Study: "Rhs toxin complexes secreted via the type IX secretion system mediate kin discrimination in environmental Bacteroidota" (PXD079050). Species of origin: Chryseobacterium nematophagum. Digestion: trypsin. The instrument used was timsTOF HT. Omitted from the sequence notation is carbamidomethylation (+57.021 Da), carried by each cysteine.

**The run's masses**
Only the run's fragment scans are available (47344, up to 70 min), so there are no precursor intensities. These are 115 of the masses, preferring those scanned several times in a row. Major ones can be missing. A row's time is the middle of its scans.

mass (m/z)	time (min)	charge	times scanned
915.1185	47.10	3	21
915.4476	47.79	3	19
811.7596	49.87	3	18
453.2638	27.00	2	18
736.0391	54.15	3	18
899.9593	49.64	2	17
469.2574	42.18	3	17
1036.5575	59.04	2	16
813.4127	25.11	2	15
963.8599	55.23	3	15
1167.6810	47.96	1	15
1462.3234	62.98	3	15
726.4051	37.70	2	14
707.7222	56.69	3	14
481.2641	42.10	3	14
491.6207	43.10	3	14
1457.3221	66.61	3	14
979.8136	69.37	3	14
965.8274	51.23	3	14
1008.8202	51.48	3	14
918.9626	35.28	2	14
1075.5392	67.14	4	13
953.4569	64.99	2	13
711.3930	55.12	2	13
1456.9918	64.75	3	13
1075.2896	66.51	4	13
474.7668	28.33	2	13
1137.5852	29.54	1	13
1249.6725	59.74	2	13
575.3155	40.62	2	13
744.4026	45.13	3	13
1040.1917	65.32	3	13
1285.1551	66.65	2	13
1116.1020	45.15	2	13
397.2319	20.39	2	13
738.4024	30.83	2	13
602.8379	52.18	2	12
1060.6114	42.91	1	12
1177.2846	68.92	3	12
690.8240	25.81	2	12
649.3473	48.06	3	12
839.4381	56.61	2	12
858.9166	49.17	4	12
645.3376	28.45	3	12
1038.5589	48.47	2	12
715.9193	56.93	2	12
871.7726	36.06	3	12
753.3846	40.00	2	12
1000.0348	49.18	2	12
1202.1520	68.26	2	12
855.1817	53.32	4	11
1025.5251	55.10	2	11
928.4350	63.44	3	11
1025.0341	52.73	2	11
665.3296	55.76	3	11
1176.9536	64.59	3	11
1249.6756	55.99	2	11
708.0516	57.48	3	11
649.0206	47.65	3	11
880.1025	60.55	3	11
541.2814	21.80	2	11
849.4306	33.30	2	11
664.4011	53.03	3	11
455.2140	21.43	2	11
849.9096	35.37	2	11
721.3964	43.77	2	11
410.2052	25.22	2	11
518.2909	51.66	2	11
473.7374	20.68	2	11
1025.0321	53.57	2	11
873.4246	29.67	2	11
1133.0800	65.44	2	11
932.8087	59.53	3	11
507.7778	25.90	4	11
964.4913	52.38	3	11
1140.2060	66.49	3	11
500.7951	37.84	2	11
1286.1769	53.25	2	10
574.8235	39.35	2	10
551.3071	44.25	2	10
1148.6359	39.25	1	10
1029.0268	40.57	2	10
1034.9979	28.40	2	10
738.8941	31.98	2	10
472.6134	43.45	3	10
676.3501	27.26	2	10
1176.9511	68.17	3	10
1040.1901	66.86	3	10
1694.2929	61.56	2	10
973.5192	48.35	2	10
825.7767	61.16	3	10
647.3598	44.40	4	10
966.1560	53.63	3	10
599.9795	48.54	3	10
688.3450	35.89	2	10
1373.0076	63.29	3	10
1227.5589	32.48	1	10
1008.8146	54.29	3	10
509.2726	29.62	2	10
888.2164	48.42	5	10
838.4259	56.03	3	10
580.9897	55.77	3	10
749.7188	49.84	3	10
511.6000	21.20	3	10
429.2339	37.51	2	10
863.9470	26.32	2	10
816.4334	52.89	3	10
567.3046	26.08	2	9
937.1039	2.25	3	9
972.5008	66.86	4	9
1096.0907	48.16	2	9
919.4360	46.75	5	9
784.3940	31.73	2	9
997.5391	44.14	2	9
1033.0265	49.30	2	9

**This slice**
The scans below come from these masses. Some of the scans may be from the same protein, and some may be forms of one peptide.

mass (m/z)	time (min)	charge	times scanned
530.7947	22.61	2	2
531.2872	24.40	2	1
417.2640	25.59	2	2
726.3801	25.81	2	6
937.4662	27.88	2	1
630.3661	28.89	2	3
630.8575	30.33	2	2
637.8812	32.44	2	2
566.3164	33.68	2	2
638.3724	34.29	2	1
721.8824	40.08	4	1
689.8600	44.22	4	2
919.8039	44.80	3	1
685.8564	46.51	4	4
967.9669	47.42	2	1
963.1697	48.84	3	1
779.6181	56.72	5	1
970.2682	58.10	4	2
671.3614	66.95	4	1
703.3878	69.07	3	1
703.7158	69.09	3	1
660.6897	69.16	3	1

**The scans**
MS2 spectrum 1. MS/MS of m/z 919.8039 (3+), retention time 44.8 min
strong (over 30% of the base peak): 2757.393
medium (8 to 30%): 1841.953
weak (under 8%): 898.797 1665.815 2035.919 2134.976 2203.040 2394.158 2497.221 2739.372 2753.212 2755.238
Peptide matches:
- AIELKPDM[+15.9949]ANAHQNLVYTIIGDDAK as its M+1 isotope 0.35
- AIELKPDM[+15.9949]ANAHQ[+0.9840]NLVYTIIGDDAK 0.05
- AIELKPDM[+15.9949]ANAHQN[+0.9840]LVYTIIGDDAK 0.05
- AIELKPDM[+15.9949]AN[+0.9840]AHQNLVYTIIGDDAK 0.05
Fragment matches (top candidate): no ion series assigned

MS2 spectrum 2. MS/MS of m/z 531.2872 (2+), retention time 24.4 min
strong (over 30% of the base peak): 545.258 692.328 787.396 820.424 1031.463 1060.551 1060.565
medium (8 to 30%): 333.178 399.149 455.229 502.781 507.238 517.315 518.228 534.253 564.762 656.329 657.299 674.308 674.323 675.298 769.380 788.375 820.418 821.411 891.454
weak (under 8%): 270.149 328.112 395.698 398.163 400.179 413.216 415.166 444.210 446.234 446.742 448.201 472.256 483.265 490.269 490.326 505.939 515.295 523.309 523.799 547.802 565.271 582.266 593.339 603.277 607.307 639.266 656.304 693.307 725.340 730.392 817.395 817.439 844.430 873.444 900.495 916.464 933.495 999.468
Peptide matches:
- GLAKFPDN[+0.9840]AK 0.95
Fragment matches: {"y3": 333.178, "y4": 448.201, "y5": 545.258, "y6": 692.328, "y7": 820.418, "y8": 891.454, "y8^2": 446.234, "y9^2": 502.781, "b5": 517.315, "b8": 844.430, "y6-H2O": 674.308, "y6-NH3": 675.298, "y8-H2O": 873.444, "int PDN[+0.9840]A": 399.149}

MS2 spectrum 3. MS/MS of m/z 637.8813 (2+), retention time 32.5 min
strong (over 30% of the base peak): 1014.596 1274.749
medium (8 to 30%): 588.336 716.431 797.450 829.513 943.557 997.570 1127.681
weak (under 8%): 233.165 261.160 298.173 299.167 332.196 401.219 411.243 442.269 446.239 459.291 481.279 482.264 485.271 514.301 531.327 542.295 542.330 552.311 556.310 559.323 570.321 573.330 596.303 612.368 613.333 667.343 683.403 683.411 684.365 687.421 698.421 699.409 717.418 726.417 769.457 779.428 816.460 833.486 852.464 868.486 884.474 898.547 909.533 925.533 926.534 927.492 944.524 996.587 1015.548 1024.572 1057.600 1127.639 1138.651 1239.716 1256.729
Peptide matches:
- FLANLKEQLAK 0.99
Fragment matches: {"y4": 459.291, "y5": 588.336, "y6": 716.431, "y7": 829.513, "y8": 943.557, "y9": 1014.596, "y10": 1127.681, "b2": 261.160, "b3": 332.196, "b4": 446.239, "b5": 559.323, "b6": 687.421, "b7": 816.460, "b8": 944.524, "b9": 1057.600, "y4-NH3": 442.269, "y5-H2O": 570.321, "y6-H2O": 698.421, "y6-NH3": 699.409, "y8-H2O": 925.533, "y8-NH3": 926.534, "y9-H2O": 996.587, "y9-NH3": 997.570, "b5-NH3": 542.295, "b8-NH3": 927.492, "b10-NH3^2": 556.310, "a2": 233.165, "a5": 531.327, "prec": 1274.749, "int NLKE": 485.271}

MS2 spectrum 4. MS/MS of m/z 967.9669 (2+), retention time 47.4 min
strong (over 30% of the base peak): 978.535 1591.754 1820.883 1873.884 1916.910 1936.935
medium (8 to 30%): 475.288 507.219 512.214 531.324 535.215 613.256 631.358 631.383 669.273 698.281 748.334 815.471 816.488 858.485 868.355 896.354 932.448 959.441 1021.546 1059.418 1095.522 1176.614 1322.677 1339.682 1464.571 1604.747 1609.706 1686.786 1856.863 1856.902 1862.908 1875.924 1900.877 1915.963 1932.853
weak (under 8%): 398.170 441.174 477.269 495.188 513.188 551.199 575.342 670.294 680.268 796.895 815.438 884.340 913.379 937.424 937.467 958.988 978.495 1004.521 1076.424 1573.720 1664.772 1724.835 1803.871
Peptide matches:
- NPNDATNWYN[+0.9840]LGVLQSK 0.90
Fragment matches: {"y4": 475.288, "y6": 631.383, "y11": 1322.677, "y16": 1820.883, "b4": 441.174, "b5": 512.214, "b6": 613.256, "b8": 913.379, "b9": 1076.424, "b14": 1573.720, "y9-H2O": 1004.521, "y14-H2O": 1591.754, "y14-NH3^2": 796.895, "y16-NH3": 1803.871, "b5-NH3": 495.188, "b8-NH3": 896.354, "b9-NH3": 1059.418, "prec-NH3^2": 959.441, "int PNDA": 398.170}

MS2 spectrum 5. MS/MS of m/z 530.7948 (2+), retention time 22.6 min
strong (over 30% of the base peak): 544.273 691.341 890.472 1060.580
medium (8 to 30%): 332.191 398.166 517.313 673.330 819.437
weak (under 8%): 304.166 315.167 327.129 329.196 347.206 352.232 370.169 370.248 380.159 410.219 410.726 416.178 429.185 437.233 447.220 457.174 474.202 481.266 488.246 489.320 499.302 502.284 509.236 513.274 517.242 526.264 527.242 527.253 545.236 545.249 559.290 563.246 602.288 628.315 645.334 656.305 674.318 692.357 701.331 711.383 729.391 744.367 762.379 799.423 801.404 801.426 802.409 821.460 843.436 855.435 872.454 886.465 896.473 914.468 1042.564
Compared with scan 2, the neutral mass is about 0.98 Da lighter. Shared peaks include scan 2's b5. Moved by the same mass: that scan's b8 to 843.436, y3 to 332.191, y4 to 447.220, y5 to 544.273, y6 to 691.341.
Peptide matches:
- GLAKFPDNAK 0.99
Fragment matches: {"y3": 332.191, "y4": 447.220, "y5": 544.273, "y6": 691.341, "y7": 819.437, "y7^2": 410.219, "y8": 890.472, "y9^2": 502.284, "b4": 370.248, "b5": 517.313, "b7": 729.391, "b8": 843.436, "b9": 914.468, "y3-NH3": 315.167, "y5-H2O": 526.264, "y5-NH3": 527.242, "y6-H2O": 673.330, "y6-NH3": 674.318, "y7-H2O": 801.426, "y7-NH3": 802.409, "y8-H2O": 872.454, "b4-H2O": 352.232, "b5-H2O": 499.302, "b7-H2O": 711.383, "b9-H2O": 896.473, "a5": 489.320, "prec": 1060.580, "int PDN": 327.129, "int AKF": 347.206, "int PDNA": 398.166, "int FPDN": 474.202}

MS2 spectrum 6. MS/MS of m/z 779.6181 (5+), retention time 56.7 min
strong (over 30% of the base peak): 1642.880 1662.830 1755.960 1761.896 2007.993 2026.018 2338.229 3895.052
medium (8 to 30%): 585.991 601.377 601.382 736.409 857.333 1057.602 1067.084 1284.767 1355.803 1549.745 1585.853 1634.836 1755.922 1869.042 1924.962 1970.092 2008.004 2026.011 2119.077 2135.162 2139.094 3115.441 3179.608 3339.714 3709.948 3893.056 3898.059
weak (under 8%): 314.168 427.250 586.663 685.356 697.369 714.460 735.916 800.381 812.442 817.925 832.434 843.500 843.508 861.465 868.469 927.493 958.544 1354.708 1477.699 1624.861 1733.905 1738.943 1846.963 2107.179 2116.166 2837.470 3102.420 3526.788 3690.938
Peptide matches:
- AIELKPDM[+15.9949]ANAHQNLVYTIIGDDAKVVDEINALRK 0.99
Fragment matches: {"y5": 601.377, "y6": 714.460, "y7": 843.508, "y8": 958.544, "y9": 1057.602, "y11": 1284.767, "y12": 1355.803, "y13^2": 735.916, "y14": 1585.853, "y15": 1642.880, "y16": 1755.960, "y16^3": 585.991, "y17": 1869.042, "y18": 1970.092, "y19^2": 1067.084, "y30": 3339.714, "y33": 3709.948, "b3": 314.168, "b4": 427.250, "b14": 1549.745, "b15": 1662.830, "b16": 1761.896, "b17": 1924.962, "b18": 2026.011, "b19": 2139.094, "b26": 2837.470, "y15-H2O": 1624.861, "y16-NH3": 1738.943, "y33-NH3^2": 1846.963, "b18-H2O": 2007.993, "a15": 1634.836, "a16": 1733.905}

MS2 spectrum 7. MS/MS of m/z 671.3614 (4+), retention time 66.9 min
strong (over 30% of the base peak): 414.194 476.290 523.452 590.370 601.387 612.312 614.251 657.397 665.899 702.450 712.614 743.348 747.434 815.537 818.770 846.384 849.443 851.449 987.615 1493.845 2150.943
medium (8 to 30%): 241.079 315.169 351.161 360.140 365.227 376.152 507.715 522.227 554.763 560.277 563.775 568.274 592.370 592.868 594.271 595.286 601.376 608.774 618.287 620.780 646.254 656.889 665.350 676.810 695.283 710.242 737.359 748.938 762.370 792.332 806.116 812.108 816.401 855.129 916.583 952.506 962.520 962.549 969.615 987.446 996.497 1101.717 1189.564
Peptide matches:
- TEESKSVEADLYETLATLLLNSKK 0.90
Fragment matches: {"y4": 476.290, "y6": 702.450, "y7": 815.537, "y8": 916.583, "y9": 987.615, "y11^2": 601.376, "y12^2": 665.899, "y13": 1493.845, "y13^2": 747.434, "b3": 360.140, "b11": 1189.564, "b11^2": 595.286, "b12^2": 676.810, "y9-H2O": 969.615, "y11-H2O^2": 592.370, "y11-NH3^2": 592.868, "y12-H2O^2": 656.889, "y12-NH3^2": 657.397, "y17-H2O^2": 952.506, "b7-H2O": 743.348, "int LNS": 315.169}

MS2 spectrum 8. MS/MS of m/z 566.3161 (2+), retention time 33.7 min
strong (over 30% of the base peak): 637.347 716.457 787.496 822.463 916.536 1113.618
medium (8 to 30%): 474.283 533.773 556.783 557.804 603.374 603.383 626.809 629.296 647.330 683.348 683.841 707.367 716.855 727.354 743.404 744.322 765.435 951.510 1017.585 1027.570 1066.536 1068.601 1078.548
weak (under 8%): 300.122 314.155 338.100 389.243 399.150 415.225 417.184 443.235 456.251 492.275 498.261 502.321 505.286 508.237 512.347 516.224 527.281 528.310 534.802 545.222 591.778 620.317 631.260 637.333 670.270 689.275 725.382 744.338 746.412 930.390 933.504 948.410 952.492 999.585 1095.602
Peptide matches:
- NTEALTIIEK 0.99
Fragment matches: {"y3": 389.243, "y4": 502.321, "y5": 603.374, "y6": 716.457, "y7": 787.496, "y8": 916.536, "y9": 1017.585, "b7": 743.404, "y9-H2O": 999.585, "b4-NH3": 399.150, "b7-H2O": 725.382, "prec-NH3^2": 557.804}

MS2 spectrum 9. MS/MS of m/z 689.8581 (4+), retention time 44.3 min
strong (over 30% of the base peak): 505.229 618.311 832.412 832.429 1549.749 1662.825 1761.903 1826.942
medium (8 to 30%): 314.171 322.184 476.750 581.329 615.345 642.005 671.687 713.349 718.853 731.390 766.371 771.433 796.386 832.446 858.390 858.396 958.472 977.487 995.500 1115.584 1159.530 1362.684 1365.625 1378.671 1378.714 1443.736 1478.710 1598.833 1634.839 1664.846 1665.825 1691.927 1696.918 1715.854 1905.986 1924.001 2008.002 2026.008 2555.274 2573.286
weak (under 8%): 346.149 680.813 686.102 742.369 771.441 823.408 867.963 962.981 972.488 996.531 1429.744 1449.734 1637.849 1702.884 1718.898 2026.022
Against scan 6, the neutral mass is about 1137.65 Da lighter. Recurring here: that scan's b3, b14, b15, b16 and b18. Shifted by that mass: that scan's y15 to 505.229 (y5 here), y16 to 618.311 (y6 here), y17 to 731.390 (y7 here), y18 to 832.446 (y8 here).
Peptide matches:
- AIELKPDM[+15.9949]ANAHQNLVYTIIGDDAK 0.90
Fragment matches: {"y5": 505.229, "y6": 618.311, "y7": 731.390, "y8": 832.446, "y9": 995.500, "y13": 1449.734, "b3": 314.171, "b14": 1549.749, "b15": 1662.825, "b16": 1761.903, "b17^2": 962.981, "b18": 2026.008, "y9-H2O": 977.487, "y23-NH3": 2555.274, "b14-H2O^2": 766.371, "b15-CH4SO": 1598.833, "b15-NH3^2": 823.408, "b18-H2O": 2008.002, "a15": 1634.839}

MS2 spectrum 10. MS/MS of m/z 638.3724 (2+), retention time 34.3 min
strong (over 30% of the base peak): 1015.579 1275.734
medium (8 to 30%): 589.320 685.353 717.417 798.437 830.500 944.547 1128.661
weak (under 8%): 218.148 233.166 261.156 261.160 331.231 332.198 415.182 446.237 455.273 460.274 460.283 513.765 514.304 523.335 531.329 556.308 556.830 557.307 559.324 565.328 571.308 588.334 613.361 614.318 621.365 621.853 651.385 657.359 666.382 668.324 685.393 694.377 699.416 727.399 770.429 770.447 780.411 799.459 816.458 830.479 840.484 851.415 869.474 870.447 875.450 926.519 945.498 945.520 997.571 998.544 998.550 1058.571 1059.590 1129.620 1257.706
Against scan 3, this peptide measures about 0.98 Da heavier. Recurring here: that scan's b2, b3, b4, b5 and b7. Shifted by that mass: that scan's b8 to 945.498, b9 to 1058.571, y4 to 460.274, y5 to 589.320, y6 to 717.417.
Peptide matches:
- FLANLKEQ[+0.9840]LAK 0.99
Fragment matches: {"y2": 218.148, "y3": 331.231, "y4": 460.274, "y5": 589.320, "y6": 717.417, "y7": 830.500, "y8": 944.547, "y9": 1015.579, "y10": 1128.661, "b2": 261.160, "b3": 332.198, "b4": 446.237, "b5": 559.324, "b7": 816.458, "b8": 945.498, "b9": 1058.571, "b10": 1129.620, "y5-H2O": 571.308, "y6-H2O": 699.416, "y8-H2O": 926.519, "y9-H2O": 997.571, "y9-NH3": 998.550, "b7-H2O": 798.437, "b10-H2O^2": 556.308, "a2": 233.166, "a5": 531.329, "prec": 1275.734}

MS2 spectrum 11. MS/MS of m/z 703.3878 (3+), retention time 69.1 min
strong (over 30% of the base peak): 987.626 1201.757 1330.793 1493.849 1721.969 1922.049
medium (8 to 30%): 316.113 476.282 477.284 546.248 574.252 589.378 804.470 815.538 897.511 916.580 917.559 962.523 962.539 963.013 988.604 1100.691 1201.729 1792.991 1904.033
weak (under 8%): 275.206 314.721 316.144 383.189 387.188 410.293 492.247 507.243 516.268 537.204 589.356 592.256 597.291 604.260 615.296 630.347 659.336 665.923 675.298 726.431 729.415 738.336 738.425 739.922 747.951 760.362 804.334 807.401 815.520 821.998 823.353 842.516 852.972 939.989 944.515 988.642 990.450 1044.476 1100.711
Against scan 7, the neutral mass is about 574.27 Da lighter. The peaks in common include scan 7's y4, y7, y8, y9 and y13. Shifted by that mass: that scan's b11 to 615.296 (b6 here).
Peptide matches:
- SVEADLYETLATLLLNSKK 0.99
Fragment matches: {"y2": 275.206, "y4": 476.282, "y5": 589.356, "y7": 815.538, "y8": 916.580, "y9": 987.626, "y10": 1100.711, "y11": 1201.757, "y12": 1330.793, "y13": 1493.849, "y15": 1721.969, "y16": 1792.991, "y17": 1922.049, "b4": 387.188, "b6": 615.296, "y13-H2O^2": 738.425, "y15-NH3^2": 852.972, "y17-H2O": 1904.033, "b6-H2O": 597.291, "b7-H2O": 760.362, "b9-H2O": 990.450, "int EAD": 316.113, "int LYET": 507.243}

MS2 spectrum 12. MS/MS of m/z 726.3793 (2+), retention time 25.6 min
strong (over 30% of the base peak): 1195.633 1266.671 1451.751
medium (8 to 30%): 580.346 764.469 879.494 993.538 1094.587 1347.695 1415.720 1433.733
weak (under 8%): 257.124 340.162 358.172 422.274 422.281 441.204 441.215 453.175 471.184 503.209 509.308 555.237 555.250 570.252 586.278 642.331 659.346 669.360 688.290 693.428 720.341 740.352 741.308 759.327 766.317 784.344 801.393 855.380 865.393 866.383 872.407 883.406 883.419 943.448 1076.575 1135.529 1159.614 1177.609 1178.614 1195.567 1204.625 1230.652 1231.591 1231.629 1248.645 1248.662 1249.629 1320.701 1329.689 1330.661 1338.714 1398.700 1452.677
Peptide matches:
- NAATTNDAIASFKK 0.99
Fragment matches: {"y3": 422.274, "y4": 509.308, "y5": 580.346, "y6": 693.428, "y7": 764.469, "y8": 879.494, "y9": 993.538, "y10": 1094.587, "y11": 1195.633, "y12": 1266.671, "y13^2": 669.360, "b3": 257.124, "b4": 358.172, "b7": 688.290, "b8": 759.327, "b9": 872.407, "b10": 943.448, "y10-H2O": 1076.575, "y11-H2O": 1177.609, "y11-NH3": 1178.614, "y12-H2O": 1248.662, "y12-NH3": 1249.629, "b4-H2O": 340.162, "b5-H2O": 441.204, "b6-H2O": 555.250, "b8-H2O": 741.308, "b9-NH3": 855.380, "prec": 1451.751}

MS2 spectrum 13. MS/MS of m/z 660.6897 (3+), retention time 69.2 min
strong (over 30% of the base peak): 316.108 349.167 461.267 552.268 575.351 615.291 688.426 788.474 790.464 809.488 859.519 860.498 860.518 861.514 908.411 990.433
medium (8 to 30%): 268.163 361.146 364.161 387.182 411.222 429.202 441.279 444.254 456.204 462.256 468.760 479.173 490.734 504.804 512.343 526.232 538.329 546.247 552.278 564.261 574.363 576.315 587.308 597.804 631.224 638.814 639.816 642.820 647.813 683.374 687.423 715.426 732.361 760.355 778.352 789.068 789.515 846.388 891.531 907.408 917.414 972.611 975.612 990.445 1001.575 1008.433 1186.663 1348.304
Against scan 11, the neutral mass is about 128.09 Da lighter. Recurring here: scan 11's b4 and b6. Shifted by that mass: that scan's y5 to 461.267 (y4 here), y8 to 788.474 (y7 here), y9 to 859.519 (y8 here), y10 to 972.611 (y9 here).
Peptide matches:
- SVEADLYETLATLLLNSK 0.99
Fragment matches: {"y4": 461.267, "y5": 574.363, "y6": 687.423, "y7": 788.474, "y8": 859.519, "y9": 972.611, "y12^2": 683.374, "b4": 387.182, "b6": 615.291, "b7": 778.352, "b8": 907.408, "b9": 1008.433, "b7-H2O": 760.355, "b9-H2O": 990.445, "int EAD": 316.108}

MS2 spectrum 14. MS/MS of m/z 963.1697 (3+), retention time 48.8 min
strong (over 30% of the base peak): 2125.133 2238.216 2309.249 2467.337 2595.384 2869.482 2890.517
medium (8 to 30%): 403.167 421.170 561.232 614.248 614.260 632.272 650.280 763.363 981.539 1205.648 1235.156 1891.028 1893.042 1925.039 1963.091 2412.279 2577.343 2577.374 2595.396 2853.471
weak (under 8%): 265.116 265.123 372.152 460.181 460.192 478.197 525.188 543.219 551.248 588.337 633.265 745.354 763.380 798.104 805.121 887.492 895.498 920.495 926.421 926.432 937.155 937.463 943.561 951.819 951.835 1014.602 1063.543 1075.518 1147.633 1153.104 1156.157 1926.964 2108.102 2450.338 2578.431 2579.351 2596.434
Relative to scan 3, the neutral mass is about 1612.74 Da heavier. Recurring here: scan 3's y5, y8 and y9.
Peptide matches:
- EYQGTALYATGNTDKFLANLKEQLAK 0.90
Fragment matches: {"y5": 588.337, "y8": 943.561, "y9": 1014.602, "y16^2": 895.498, "y17": 1891.028, "y18^2": 981.539, "y19": 2125.133, "y20": 2238.216, "y21": 2309.249, "y22^2": 1205.648, "y23": 2467.337, "y24": 2595.384, "b3": 421.170, "b4": 478.197, "b6": 650.280, "b7": 763.363, "b8": 926.421, "b17^2": 937.463, "y19-NH3": 2108.102, "y24-H2O": 2577.374, "b3-H2O": 403.167, "b4-H2O": 460.181, "b5-H2O": 561.232, "b6-H2O": 632.272, "b7-H2O": 745.354, "a2": 265.116}

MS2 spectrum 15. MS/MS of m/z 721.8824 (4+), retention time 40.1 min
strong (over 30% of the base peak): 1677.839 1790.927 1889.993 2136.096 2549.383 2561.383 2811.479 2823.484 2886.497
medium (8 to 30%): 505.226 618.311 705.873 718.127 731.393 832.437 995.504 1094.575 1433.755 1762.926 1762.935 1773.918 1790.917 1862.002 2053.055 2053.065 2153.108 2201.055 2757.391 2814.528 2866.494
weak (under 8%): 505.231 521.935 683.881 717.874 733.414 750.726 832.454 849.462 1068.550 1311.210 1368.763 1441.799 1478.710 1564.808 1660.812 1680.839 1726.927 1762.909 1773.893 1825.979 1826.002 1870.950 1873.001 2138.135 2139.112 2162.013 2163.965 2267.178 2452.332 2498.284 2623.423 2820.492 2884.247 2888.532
Relative to scan 9, the neutral mass is about 128.10 Da heavier. The peaks in common include scan 9's y5, y6, y7, y8 and y9. Shifted by that mass: that scan's b14 to 1677.839 (b15 here), b15 to 1790.917 (b16 here), b16 to 1889.993 (b17 here).
Peptide matches:
- KAIELKPDM[+15.9949]ANAHQNLVYTIIGDDAK 0.90
Fragment matches: {"y5": 505.226, "y6": 618.311, "y7": 731.393, "y8": 832.437, "y9": 995.504, "y10": 1094.575, "b14^3": 521.935, "b15": 1677.839, "b16": 1790.917, "b17": 1889.993, "b18": 2053.055, "b20": 2267.178, "b15-NH3": 1660.812, "b16-CH4SO": 1726.927, "b16-NH3": 1773.893, "b17-CH4SO": 1826.002, "b19-H2O": 2136.096, "b19-H2O^2": 1068.550, "a16": 1762.926, "a17": 1862.002}

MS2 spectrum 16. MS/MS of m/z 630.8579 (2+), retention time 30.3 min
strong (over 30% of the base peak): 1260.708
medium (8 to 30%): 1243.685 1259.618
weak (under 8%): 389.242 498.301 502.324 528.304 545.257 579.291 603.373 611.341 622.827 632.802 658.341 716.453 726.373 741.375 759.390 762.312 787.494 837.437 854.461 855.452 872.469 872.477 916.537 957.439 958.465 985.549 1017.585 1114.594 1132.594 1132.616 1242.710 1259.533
Compared with scan 8, the neutral mass is about 129.08 Da heavier. Shared peaks include scan 8's y3, y4, y5, y6, y7, y8 and y9. Shifted by that mass: scan 8's b7 to 872.469 (b8 here).
Peptide matches:
- KN[+0.9840]TEALTIIEK 0.99
Fragment matches: {"y3": 389.242, "y4": 502.324, "y5": 603.373, "y6": 716.453, "y7": 787.494, "y8": 916.537, "y9": 1017.585, "y10": 1132.616, "b5": 545.257, "b6": 658.341, "b7": 759.390, "b8": 872.469, "b9": 985.549, "b10": 1114.594, "b7-H2O": 741.375, "b8-H2O": 854.461, "b8-NH3": 855.452, "prec": 1260.708}

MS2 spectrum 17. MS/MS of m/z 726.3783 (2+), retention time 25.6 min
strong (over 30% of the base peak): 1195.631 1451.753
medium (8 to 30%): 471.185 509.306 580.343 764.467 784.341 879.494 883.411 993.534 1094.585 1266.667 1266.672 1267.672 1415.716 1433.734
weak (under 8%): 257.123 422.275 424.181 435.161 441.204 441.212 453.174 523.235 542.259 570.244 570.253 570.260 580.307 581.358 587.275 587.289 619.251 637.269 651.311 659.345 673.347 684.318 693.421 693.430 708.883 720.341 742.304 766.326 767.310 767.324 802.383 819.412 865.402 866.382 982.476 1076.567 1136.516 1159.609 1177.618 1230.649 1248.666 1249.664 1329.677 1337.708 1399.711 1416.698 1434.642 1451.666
The same precursor as scan 12 and at about the same time. Recurring here: scan 12's y5, y6, y7, y8, y9, y10, y11 and y12.
Peptide matches:
- NAATTNDAIASFKK 0.99
Fragment matches: {"y3": 422.275, "y4": 509.306, "y5": 580.343, "y6": 693.430, "y7": 764.467, "y8": 879.494, "y9": 993.534, "y10": 1094.585, "y11": 1195.631, "y12": 1266.667, "y13": 1337.708, "b3": 257.123, "y10-H2O": 1076.567, "y11-H2O": 1177.618, "y12-H2O": 1248.666, "b5-H2O": 441.212, "b8-NH3": 742.304, "prec": 1451.753, "y12-H2O isotope": 1249.664, "y12 isotope": 1267.672}

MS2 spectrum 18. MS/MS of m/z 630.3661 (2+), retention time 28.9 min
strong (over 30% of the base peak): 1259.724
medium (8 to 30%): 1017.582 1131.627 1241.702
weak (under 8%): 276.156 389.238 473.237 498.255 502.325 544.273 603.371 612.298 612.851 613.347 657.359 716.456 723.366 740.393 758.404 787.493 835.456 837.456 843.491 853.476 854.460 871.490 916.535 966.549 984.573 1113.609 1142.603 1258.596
Compared with scan 16, this peptide measures about 0.98 Da lighter. Shared peaks include that scan's y3, y4, y5, y6, y7, y8 and y9. Moved by the same mass: that scan's b5 to 544.273, b6 to 657.359, b7 to 758.404, b8 to 871.490, b9 to 984.573.
Peptide matches:
- KNTEALTIIEK 0.99
Fragment matches: {"y2": 276.156, "y3": 389.238, "y4": 502.325, "y5": 603.371, "y6": 716.456, "y7": 787.493, "y8": 916.535, "y9": 1017.582, "y10": 1131.627, "b4": 473.237, "b5": 544.273, "b6": 657.359, "b7": 758.404, "b8": 871.490, "b9": 984.573, "b10": 1113.609, "b7-H2O": 740.393, "b8-H2O": 853.476, "b8-NH3": 854.460, "a8": 843.491, "prec": 1259.724}

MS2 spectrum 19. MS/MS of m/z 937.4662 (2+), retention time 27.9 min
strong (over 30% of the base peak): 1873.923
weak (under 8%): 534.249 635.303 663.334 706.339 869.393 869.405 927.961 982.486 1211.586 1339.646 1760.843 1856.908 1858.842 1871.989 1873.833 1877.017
Peptide matches:
- LKEYQGTALYATGNTDK as its M+1 isotope 0.90
Fragment matches: {"y5": 534.249, "y6": 635.303, "y7": 706.339, "y8": 869.405, "y9": 982.486, "y12": 1211.586, "y13": 1339.646, "prec-H2O^2": 927.961}

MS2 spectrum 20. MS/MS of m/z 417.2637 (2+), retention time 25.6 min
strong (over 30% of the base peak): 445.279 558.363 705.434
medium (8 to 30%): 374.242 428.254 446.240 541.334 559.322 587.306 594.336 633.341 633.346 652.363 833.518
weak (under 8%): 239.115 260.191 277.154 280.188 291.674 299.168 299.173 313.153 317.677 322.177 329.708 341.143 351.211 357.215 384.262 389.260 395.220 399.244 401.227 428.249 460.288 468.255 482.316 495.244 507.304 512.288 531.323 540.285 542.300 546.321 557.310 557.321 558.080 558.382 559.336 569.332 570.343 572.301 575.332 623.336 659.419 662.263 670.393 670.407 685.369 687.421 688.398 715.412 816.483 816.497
Peptide matches:
- KFLANLK 0.99
Fragment matches: {"y3": 374.242, "y4": 445.279, "y5": 558.363, "y6": 705.434, "b3": 389.260, "b4": 460.288, "b6": 687.421, "y3-NH3": 357.215, "y4-NH3": 428.249, "y5-NH3": 541.334, "y6-NH3": 688.398, "b5-NH3": 557.310, "b6-NH3": 670.393, "int LAN": 299.173, "int FLAN": 446.240}

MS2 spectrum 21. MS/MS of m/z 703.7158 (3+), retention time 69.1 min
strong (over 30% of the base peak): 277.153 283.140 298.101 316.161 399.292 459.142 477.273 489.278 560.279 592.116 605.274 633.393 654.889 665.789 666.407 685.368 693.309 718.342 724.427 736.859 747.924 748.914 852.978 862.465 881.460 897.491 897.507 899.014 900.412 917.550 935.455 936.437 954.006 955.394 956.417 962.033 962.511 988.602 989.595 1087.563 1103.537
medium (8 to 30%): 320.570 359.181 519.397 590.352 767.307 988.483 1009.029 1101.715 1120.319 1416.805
Relative to scan 11, this peptide measures about 0.98 Da heavier. Shifted by that mass: that scan's y4 to 477.273, y5 to 590.352, y8 to 917.550, y9 to 988.602.
Peptide matches:
- SVEADLYETLATLLLN[+0.9840]SKK 0.85
Fragment matches: {"y4": 477.273, "y5": 590.352, "y8": 917.550, "y9": 988.602, "y13^2": 747.924, "y16^2": 897.491, "y17^2": 962.033, "y15-H2O^2": 852.978, "b10-H2O": 1103.537}

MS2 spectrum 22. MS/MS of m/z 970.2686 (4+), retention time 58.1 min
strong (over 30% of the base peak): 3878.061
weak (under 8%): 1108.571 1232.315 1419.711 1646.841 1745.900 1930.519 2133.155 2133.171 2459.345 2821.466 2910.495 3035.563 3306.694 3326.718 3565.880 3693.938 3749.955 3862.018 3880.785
Relative to scan 6, this peptide measures about 16.01 Da lighter. Moved by the same mass: scan 6's b15 to 1646.841, b16 to 1745.900, b26 to 2821.466, y33 to 3693.938.
Peptide matches:
- AIELKPDMANAHQNLVYTIIGDDAKVVDEINALRK 0.60
Fragment matches: {"y19": 2133.155, "y22": 2459.345, "y30^3": 1108.571, "y33": 3693.938, "b13": 1419.711, "b15": 1646.841, "b16": 1745.900, "b26": 2821.466, "b28": 3035.563, "y30-NH3": 3306.694, "prec": 3878.061}

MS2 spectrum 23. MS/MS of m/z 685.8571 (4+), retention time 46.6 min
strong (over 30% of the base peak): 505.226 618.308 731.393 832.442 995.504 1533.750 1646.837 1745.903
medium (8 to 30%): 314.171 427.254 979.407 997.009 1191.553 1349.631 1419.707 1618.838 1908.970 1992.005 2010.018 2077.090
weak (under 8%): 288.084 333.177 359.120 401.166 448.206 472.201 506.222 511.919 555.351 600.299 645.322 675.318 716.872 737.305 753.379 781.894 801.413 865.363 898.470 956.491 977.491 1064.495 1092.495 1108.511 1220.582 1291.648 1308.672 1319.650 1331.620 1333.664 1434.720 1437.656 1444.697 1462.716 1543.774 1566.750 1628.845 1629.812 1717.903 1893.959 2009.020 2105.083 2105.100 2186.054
Compared with scan 9, the neutral mass is about 16.00 Da lighter. Recurring here: scan 9's b3, y5, y6, y7, y8 and y9. Shifted by that mass: that scan's b14 to 1533.750, b15 to 1646.837, b16 to 1745.903, b18 to 2010.018.
Peptide matches:
- AIELKPDMANAHQNLVYTIIGDDAK 0.99
Fragment matches: {"y3": 333.177, "y4": 448.206, "y5": 505.226, "y6": 618.308, "y7": 731.393, "y8": 832.442, "y9": 995.504, "y20": 2186.054, "b3": 314.171, "b4": 427.254, "b5": 555.351, "b8": 898.470, "b12": 1291.648, "b13": 1419.707, "b14": 1533.750, "b14^3": 511.919, "b15": 1646.837, "b16": 1745.903, "b17": 1908.970, "b18": 2010.018, "y6-H2O": 600.299, "y9-H2O": 977.491, "y13-NH3^2": 716.872, "b15-NH3": 1629.812, "b18-H2O": 1992.005, "b19-H2O": 2105.083, "a15": 1618.838, "a16": 1717.903, "int GDD": 288.084, "int GDDA": 359.120, "int IGDD": 401.166}

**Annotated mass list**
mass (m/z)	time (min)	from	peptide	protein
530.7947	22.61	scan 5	GLAKFPDNAK	Uncharacterized protein (A0A3M7L8K2)
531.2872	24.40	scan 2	GLAKFPDN[+0.9840]AK	Uncharacterized protein (A0A3M7L8K2)
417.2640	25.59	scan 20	KFLANLK	Uncharacterized protein (A0A3M7L8K2)
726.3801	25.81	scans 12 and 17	NAATTNDAIASFKK	Uncharacterized protein (A0A3M7L8K2)
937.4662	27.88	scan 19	LKEYQGTALYATGNTDK as its M+1 isotope	Uncharacterized protein (A0A3M7L8K2)
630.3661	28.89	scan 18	KNTEALTIIEK	Uncharacterized protein (A0A3M7L8K2)
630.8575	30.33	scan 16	KN[+0.9840]TEALTIIEK	Uncharacterized protein (A0A3M7L8K2)
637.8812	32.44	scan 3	FLANLKEQLAK	Uncharacterized protein (A0A3M7L8K2)
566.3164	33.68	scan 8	NTEALTIIEK	Uncharacterized protein (A0A3M7L8K2)
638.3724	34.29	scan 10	FLANLKEQ[+0.9840]LAK	Uncharacterized protein (A0A3M7L8K2)
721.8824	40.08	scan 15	KAIELKPDM[+15.9949]ANAHQNLVYTIIGDDAK	Uncharacterized protein (A0A3M7L8K2)
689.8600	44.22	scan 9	AIELKPDM[+15.9949]ANAHQNLVYTIIGDDAK	Uncharacterized protein (A0A3M7L8K2)
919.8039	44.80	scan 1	AIELKPDM[+15.9949]ANAHQNLVYTIIGDDAK as its M+1 isotope (only a guess)	Uncharacterized protein (A0A3M7L8K2), if the peptide is right
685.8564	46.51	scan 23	AIELKPDMANAHQNLVYTIIGDDAK	Uncharacterized protein (A0A3M7L8K2)
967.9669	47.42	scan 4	NPNDATNWYN[+0.9840]LGVLQSK	Uncharacterized protein (A0A3M7L8K2)
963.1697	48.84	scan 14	EYQGTALYATGNTDKFLANLKEQLAK	Uncharacterized protein (A0A3M7L8K2)
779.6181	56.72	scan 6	AIELKPDM[+15.9949]ANAHQNLVYTIIGDDAKVVDEINALRK	Uncharacterized protein (A0A3M7L8K2)
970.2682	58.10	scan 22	AIELKPDMANAHQNLVYTIIGDDAKVVDEINALRK (uncertain)	Uncharacterized protein (A0A3M7L8K2), if the peptide is right
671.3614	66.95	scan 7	TEESKSVEADLYETLATLLLNSKK	Uncharacterized protein (A0A3M7L8K2)
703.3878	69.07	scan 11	SVEADLYETLATLLLNSKK	Uncharacterized protein (A0A3M7L8K2)
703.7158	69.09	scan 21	SVEADLYETLATLLLN[+0.9840]SKK	Uncharacterized protein (A0A3M7L8K2)
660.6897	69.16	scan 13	SVEADLYETLATLLLNSK	Uncharacterized protein (A0A3M7L8K2)

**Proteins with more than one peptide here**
- Scans 2, 3, 4, 5, 6, 7, 8, 9, 10, 11, 12, 13, 14, 15, 16, 17, 18, 19, 20, 21 and 23: 15 peptides of Uncharacterized protein (D1632_11715, A0A3M7L8K2). These scans cover residues 136-273 of its 343 residues. Scans 1 and 22 may belong here too.